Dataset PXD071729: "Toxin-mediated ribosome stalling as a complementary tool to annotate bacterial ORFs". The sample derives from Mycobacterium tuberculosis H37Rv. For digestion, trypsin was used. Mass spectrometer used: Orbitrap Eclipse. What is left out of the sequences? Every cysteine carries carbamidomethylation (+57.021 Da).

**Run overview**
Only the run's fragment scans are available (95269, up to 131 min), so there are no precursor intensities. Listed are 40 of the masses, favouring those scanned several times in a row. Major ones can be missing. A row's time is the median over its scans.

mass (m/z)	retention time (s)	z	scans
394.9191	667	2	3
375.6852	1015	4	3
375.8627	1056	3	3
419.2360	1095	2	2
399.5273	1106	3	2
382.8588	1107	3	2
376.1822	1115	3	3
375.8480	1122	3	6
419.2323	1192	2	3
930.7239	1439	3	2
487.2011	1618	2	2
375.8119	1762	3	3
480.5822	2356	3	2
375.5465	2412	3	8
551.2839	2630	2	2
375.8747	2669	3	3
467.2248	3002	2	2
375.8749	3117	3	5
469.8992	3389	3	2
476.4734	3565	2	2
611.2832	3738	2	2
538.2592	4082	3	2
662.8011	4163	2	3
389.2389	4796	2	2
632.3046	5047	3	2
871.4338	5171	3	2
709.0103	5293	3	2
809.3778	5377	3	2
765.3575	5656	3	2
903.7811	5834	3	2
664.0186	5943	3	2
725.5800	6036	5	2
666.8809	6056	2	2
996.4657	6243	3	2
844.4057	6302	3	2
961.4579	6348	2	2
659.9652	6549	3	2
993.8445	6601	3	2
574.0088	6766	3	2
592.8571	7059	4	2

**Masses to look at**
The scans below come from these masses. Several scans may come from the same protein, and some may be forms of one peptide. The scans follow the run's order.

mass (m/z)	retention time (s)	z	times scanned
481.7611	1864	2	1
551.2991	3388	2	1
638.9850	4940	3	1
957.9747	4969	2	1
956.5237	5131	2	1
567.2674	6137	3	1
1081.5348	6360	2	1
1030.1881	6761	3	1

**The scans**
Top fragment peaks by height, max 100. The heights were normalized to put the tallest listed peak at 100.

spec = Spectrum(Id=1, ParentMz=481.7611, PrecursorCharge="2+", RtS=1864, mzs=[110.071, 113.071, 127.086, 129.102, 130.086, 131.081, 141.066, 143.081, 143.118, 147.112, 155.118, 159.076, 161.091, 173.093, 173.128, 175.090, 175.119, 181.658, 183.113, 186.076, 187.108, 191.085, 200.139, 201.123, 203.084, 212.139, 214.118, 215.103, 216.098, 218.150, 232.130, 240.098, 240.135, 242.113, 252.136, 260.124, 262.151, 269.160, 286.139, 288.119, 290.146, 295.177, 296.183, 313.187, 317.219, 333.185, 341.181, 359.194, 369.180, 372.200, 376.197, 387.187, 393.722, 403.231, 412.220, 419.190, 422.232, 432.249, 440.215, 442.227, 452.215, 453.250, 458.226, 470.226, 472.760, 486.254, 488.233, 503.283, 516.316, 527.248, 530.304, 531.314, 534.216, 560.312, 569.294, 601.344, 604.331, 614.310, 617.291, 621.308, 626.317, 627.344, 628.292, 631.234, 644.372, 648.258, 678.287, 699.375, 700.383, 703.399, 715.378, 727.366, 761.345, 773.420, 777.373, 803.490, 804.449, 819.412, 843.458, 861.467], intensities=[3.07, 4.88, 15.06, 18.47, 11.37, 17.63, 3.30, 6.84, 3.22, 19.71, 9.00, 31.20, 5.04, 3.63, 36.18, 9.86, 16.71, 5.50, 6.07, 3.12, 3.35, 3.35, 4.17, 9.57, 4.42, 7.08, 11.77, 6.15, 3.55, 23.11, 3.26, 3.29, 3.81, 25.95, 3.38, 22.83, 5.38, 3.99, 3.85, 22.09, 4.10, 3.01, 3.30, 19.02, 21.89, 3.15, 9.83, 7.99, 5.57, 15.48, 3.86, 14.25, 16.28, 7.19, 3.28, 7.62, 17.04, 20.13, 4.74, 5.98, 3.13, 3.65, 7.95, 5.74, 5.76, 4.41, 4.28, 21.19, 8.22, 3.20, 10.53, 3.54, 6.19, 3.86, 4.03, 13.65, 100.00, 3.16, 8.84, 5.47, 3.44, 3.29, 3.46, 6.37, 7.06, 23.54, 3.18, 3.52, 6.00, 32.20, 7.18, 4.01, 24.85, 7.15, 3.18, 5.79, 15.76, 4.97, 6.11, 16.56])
Candidate: TGTVTADVAK (secure)
From: Large ribosomal subunit protein uL1 (rplA, P9WHC7)
Ion assignments: y6 at 604.331, y7 at 703.399, b2 at 159.076, b3-H2O at 242.113, y2 at 218.150, b3 at 260.124, int(TAD) at 288.119, y3 at 317.219, y5 at 503.283, y4 at 432.249, y1 at 147.112, y1-H2O at 129.102, a2 at 131.081, y9-H2O++ at 422.232, y9 at 861.467, y8-H2O++ at 393.722, y8 at 804.449, int(VTAD) at 387.187, y1-NH3 at 130.086, b4-H2O at 341.181, y2-NH3 at 201.123, b4 at 359.194, int(DV) at 215.103, y9-H2O at 843.458, b5-H2O at 442.227, precursor-H2O++ at 472.760, y5-NH3 at 486.254, y2-H2O at 200.139, b8-H2O at 727.366, int(ADV) at 286.139, int(TA) at 173.093, b7-H2O at 628.292, int(DV-CO) at 187.108, b2-H2O at 141.066, a3 at 232.130

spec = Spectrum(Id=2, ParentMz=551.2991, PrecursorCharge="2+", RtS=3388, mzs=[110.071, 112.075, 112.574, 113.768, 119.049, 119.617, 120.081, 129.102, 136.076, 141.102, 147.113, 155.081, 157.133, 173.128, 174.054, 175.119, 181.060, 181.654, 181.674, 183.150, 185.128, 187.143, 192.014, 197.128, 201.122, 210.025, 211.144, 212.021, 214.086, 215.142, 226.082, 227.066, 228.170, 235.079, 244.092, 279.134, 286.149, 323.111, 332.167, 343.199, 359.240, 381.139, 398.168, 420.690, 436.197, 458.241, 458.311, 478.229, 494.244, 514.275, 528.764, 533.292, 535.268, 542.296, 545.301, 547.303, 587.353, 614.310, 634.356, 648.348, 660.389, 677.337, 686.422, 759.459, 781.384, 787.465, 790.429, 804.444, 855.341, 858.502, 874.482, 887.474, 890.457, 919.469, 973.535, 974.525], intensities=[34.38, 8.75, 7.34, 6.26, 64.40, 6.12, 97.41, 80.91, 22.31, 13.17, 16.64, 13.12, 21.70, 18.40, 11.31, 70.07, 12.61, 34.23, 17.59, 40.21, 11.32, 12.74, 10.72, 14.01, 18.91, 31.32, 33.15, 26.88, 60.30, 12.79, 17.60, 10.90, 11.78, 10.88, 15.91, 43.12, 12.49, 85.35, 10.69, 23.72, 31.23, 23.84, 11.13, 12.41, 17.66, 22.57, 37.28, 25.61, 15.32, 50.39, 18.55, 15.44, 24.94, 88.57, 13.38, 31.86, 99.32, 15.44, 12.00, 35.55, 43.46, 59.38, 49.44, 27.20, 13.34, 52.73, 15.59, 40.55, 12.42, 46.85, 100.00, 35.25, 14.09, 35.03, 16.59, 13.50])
Candidate: QDATVEVAIR (secure)
From: Large ribosomal subunit protein uL1 (rplA, P9WHC7)
Ion assignments: y5 at 587.353, precursor-H2O++ at 542.296, y1 at 175.119, y7 at 787.465, y6 at 686.422, y8 at 858.502, y4 at 458.311, y3 at 359.240, b2-H2O at 226.082, y9 at 973.535, b2 at 244.092, b4-H2O at 398.168, b2-NH3 at 227.066
Probable second peptide in the scan: VKDVIIMAGR, charge 2, m/z 551.33; its peaks: b2 at 228.170, b3 at 343.199, y5 at 547.303, y6 at 660.389, y7 at 759.459, y8 at 874.482

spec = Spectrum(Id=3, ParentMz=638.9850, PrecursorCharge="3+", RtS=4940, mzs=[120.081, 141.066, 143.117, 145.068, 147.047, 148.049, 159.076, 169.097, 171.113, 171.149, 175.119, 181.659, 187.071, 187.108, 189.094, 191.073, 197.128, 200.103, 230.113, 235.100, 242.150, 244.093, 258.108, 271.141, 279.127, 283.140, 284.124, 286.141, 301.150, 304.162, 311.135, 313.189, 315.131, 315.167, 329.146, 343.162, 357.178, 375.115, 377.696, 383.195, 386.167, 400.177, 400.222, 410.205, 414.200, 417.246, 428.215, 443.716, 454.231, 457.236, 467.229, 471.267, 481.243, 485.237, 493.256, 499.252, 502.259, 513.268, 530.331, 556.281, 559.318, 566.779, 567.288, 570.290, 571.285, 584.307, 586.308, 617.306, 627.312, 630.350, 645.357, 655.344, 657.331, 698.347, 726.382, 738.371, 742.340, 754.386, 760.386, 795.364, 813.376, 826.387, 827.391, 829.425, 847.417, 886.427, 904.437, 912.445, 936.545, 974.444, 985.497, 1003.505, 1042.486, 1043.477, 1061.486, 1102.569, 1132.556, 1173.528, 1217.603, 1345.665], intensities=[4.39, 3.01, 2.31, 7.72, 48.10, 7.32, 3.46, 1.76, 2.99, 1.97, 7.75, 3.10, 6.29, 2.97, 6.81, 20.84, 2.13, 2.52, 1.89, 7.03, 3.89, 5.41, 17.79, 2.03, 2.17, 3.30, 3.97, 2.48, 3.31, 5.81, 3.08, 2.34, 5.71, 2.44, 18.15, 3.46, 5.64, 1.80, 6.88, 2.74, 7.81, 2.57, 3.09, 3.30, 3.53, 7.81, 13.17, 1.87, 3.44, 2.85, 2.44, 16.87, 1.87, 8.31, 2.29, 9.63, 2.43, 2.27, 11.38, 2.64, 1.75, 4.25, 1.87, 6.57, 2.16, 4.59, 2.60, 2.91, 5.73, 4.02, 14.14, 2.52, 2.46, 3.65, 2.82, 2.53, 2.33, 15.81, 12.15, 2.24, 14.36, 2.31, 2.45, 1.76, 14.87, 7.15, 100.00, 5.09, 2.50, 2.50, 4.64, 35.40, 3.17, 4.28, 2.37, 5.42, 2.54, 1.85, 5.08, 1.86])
Candidate: ADAAVAAGADVVGSDDLIER (secure)
From: Large ribosomal subunit protein uL1 (rplA, P9WHC7)
Ion assignments: y8 at 904.437, y9 at 1003.505, b4 at 329.146, b3 at 258.108, y7 at 847.417, b10 at 813.376, y5 at 645.357, b5 at 428.215, y6 at 760.386, y4 at 530.331, b6 at 499.252, y3 at 417.246, y1 at 175.119, y8-H2O at 886.427, b7 at 570.290, b2 at 187.071, y2 at 304.162, b8 at 627.312, int(AGAD) at 315.131, int(DAAV) at 357.178, y10 at 1102.569, int(GAD) at 244.093, b11 at 912.445, y11 at 1217.603, y9-H2O at 985.497, int(AAV) at 242.150, b9 at 698.347, int(GADV) at 343.162, a2 at 159.076, a4 at 301.150, b5-H2O at 410.205, y3-NH3 at 400.222, b4-H2O at 311.135, int(AV) at 171.113, int(AAG) at 200.103, int(ADV) at 286.141, y9++ at 502.259, int(AAVA) at 313.189, int(AV-CO) at 143.117, y9-H2O++ at 493.256, b10-H2O at 795.364, int(AAGA) at 271.141, a3 at 230.113, b6-H2O at 481.243, y8-H2O++ at 443.716, y13 at 1345.665, int(GSDD) at 375.115, y17++ at 829.425
Probable second peptide in the scan: TANLHSAMFSVPADPAQR, charge 3, m/z 638.32; its peaks: y4 at 471.267, y6 at 657.331, y7 at 754.386, b8 at 826.387

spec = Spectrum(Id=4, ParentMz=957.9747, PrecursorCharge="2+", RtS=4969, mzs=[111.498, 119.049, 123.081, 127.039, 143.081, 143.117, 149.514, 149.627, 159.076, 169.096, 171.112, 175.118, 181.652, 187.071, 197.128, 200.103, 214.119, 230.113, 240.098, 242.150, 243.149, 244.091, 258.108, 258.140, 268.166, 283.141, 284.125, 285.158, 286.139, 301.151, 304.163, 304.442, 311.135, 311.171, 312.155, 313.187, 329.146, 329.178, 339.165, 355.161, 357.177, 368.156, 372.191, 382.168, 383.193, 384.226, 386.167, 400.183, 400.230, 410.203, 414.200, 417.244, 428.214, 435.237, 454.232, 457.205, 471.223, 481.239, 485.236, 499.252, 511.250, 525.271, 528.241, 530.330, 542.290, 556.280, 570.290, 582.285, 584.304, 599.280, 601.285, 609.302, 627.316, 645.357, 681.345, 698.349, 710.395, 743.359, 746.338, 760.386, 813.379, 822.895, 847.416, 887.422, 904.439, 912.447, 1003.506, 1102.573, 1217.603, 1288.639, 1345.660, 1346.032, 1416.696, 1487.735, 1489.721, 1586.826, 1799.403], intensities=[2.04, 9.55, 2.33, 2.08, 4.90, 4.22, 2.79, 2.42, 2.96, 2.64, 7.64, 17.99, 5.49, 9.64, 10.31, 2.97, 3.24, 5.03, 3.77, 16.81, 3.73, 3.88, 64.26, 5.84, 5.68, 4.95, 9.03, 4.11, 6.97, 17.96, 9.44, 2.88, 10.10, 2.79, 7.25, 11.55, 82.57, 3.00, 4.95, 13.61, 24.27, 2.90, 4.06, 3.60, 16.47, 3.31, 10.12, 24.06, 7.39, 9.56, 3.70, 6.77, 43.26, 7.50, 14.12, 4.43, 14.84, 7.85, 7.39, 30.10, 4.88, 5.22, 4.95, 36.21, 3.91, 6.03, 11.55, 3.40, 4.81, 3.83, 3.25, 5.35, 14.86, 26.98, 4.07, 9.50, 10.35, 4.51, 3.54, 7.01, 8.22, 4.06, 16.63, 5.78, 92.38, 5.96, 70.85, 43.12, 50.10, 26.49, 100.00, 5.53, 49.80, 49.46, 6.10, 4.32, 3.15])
Same neutral mass as scan 3, at another charge and at about the same time. Shared peaks include scan 3's y5, y6, y7, y8, y9, y10, y11 and y13.
Candidate: ADAAVAAGADVVGSDDLIER (secure)
From: Large ribosomal subunit protein uL1 (rplA, P9WHC7)
Ion assignments: y13 at 1345.660, y8 at 904.439, b4 at 329.146, y9 at 1003.506, b3 at 258.108, y11 at 1217.603, y14 at 1416.696, y15 at 1487.735, b5 at 428.214, y10 at 1102.573, y4 at 530.330, b6 at 499.252, y5 at 645.357, y12 at 1288.639, int(DAAV) at 357.177, y1 at 175.118, a4 at 301.151, int(AAV) at 242.150, y7 at 847.416, b8 at 627.316, int(AAVA) at 313.187, b7 at 570.290, b4-H2O at 311.135, b2 at 187.071, b5-H2O at 410.203, b9 at 698.349, y2 at 304.163, b10 at 813.379, b6-H2O at 481.239, int(AV) at 171.112, y6 at 760.386, int(ADV) at 286.139, y3 at 417.244, b11 at 912.447, y11++ at 609.302, a3 at 230.113, int(AA) at 143.081, y6-NH3 at 743.359, int(AV-CO) at 143.117, a7 at 542.290, int(GAD) at 244.091, b3-H2O at 240.098, int(AAG) at 200.103, a2 at 159.076

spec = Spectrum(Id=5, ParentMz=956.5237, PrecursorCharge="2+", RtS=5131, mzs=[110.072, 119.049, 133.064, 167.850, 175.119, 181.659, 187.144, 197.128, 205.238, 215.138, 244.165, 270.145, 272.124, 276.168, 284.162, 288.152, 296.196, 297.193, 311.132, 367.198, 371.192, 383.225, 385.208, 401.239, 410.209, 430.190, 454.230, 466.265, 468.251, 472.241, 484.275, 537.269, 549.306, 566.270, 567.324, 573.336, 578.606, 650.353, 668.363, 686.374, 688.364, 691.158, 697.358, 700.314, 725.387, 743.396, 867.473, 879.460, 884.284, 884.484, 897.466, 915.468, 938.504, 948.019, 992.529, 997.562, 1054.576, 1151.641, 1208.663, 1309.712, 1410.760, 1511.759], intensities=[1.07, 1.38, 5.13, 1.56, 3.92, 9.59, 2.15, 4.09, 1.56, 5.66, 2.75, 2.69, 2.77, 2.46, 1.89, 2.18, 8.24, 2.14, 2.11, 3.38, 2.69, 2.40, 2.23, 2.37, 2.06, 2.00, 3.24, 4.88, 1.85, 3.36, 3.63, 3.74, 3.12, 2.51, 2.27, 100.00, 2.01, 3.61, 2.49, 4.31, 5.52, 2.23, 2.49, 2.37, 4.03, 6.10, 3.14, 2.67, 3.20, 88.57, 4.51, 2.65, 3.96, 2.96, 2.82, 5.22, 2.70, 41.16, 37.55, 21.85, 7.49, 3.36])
Candidate: ITVSTTTGPGIPVDPSITR (secure)
From: Large ribosomal subunit protein uL1 (rplA, P9WHC7)
Ion assignments: y5 at 573.336, y8 at 884.484, y11 at 1151.641, y12 at 1208.663, y13 at 1309.712, b3-H2O at 296.196, y14 at 1410.760, b8-H2O at 743.396, b2 at 215.138, y6 at 688.364, y9 at 997.562, b10-H2O at 897.466, b7-H2O at 686.374, b2-H2O at 197.128, y1 at 175.119, b5-H2O at 484.275, precursor-NH3++ at 948.019, b10 at 915.468, y2 at 276.168, b4-H2O at 383.225, b4 at 401.239, y11-H2O++ at 567.324, a2 at 187.144

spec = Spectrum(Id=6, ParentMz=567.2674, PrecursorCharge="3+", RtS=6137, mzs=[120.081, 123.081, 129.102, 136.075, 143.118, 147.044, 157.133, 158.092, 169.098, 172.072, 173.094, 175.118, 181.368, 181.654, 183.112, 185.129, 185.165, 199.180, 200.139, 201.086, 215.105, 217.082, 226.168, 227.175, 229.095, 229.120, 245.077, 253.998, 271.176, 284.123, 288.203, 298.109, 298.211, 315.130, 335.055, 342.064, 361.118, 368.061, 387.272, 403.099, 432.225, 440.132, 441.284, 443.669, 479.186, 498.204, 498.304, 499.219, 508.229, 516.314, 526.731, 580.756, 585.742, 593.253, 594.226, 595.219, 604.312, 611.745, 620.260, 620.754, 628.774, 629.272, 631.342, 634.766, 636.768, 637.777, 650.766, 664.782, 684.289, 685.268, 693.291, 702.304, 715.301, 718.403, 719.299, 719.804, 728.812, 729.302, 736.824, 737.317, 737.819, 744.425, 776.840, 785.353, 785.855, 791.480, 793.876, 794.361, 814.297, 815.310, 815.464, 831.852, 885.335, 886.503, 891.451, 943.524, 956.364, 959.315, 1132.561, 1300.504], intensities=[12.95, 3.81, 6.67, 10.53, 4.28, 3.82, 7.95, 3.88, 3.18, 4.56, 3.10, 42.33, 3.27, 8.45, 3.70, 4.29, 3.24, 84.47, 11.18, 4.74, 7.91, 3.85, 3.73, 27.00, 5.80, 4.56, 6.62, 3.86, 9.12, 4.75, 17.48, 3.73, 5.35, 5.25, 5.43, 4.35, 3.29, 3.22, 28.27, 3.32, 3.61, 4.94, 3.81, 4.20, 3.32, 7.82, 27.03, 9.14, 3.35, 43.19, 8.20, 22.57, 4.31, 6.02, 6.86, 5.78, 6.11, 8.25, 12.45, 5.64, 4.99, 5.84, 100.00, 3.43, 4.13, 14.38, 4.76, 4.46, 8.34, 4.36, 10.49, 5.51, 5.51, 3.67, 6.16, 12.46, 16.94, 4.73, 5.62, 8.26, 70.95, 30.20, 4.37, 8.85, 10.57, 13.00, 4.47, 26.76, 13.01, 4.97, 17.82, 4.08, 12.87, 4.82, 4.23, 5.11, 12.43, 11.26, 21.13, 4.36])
Candidate: LLAENYGAAIDEVLR with an iron(III) ion in place of three protons (+52.911 Da) (unlocalised) (probable)
From: Large ribosomal subunit protein uL1 (rplA, P9WHC7)
Ion assignments: y5 at 631.342, a2 at 199.180, y4 at 516.314, y1 at 175.118, y6 at 744.425, y3 at 387.272, y4-H2O at 498.304, b2 at 227.175, y7 at 815.464, y2 at 288.203, y13-NH3++ at 728.812, b7 at 814.297, b8 at 885.335, b9 at 956.364, y14-NH3++ iso1 at 785.855, immonium Y at 136.075, y12-NH3++ at 693.291, y2-NH3 at 271.176, y14-NH3++ at 785.353, y13++ at 737.317, int(LA-CO) at 157.133, int(DE) at 245.077, b3 at 298.211, y9 at 943.524, y8 at 886.503, int(ID) at 229.120, int(LA) at 185.129, y1-NH3 at 158.092, int(AE[Cation:Fe]) at 253.998, int(DE-CO) at 217.082

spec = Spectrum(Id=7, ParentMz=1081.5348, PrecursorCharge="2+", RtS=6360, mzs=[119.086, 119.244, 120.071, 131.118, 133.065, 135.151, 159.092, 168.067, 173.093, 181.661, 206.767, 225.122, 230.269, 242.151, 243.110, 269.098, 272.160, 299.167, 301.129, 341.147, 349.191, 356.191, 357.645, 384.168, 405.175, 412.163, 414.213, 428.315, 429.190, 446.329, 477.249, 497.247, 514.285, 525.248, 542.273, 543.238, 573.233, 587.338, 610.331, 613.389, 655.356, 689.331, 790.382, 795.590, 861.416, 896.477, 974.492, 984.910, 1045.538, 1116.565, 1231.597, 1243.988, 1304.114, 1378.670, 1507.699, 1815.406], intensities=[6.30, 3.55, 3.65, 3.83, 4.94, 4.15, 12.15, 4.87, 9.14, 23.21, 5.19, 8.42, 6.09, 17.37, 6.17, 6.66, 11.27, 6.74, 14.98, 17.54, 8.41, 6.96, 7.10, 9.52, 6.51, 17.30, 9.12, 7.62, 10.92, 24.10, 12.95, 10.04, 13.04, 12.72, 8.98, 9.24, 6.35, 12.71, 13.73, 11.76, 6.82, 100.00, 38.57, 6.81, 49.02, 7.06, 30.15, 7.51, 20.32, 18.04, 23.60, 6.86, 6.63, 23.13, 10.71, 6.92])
Candidate: IQGGWLEFDAAIATPDQMAK (secure)
From: Large ribosomal subunit protein uL1 (rplA, P9WHC7)
Ion assignments: y6 at 689.331, y8 at 861.416, y7 at 790.382, y9 at 974.492, y12 at 1231.597, y13 at 1378.670, y10 at 1045.538, y11 at 1116.565, int(PDQ) at 341.147, b2 at 242.151, int(GGW) at 301.129, y4 at 477.249, b5-NH3 at 525.248, immonium W at 159.092, int(QGGW) at 429.190, y14 at 1507.699, int(AT) at 173.093, int(GGWL) at 414.213, b5 at 542.273, b2-NH3 at 225.122, y3 at 349.191, b4 at 356.191, b6 at 655.356, b3 at 299.167, int(FDAA) at 405.175, int(QGG) at 243.110

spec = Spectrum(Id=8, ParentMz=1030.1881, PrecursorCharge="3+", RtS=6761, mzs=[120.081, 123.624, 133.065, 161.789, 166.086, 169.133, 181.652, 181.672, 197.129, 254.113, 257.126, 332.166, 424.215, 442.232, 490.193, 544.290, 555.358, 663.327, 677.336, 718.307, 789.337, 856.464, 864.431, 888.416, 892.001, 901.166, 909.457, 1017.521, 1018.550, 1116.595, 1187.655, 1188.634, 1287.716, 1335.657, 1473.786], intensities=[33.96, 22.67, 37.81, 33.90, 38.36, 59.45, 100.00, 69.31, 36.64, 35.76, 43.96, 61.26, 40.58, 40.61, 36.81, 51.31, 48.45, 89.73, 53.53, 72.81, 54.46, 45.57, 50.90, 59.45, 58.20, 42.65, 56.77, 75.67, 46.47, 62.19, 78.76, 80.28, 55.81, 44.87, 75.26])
Candidate: not identified

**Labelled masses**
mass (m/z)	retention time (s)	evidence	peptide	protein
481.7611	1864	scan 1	TGTVTADVAK	rplA
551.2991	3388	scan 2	QDATVEVAIR	rplA
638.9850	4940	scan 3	ADAAVAAGADVVGSDDLIER	rplA
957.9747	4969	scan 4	ADAAVAAGADVVGSDDLIER	rplA
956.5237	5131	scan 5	ITVSTTTGPGIPVDPSITR	rplA
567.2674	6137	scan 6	LLAENYGAAIDEVLR with an iron(III) ion in place of three protons (+52.911 Da) (unlocalised)	rplA
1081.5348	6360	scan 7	IQGGWLEFDAAIATPDQMAK	rplA
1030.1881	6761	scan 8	unknown	-

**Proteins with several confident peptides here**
- Scans 1, 2, 3, 4, 5, 6 and 7: 6 peptides of Large ribosomal subunit protein uL1 (rplA, P9WHC7). These scans cover residues 38-47, 84-123, 142-151, 184-198 and 212-230 of its 235 residues.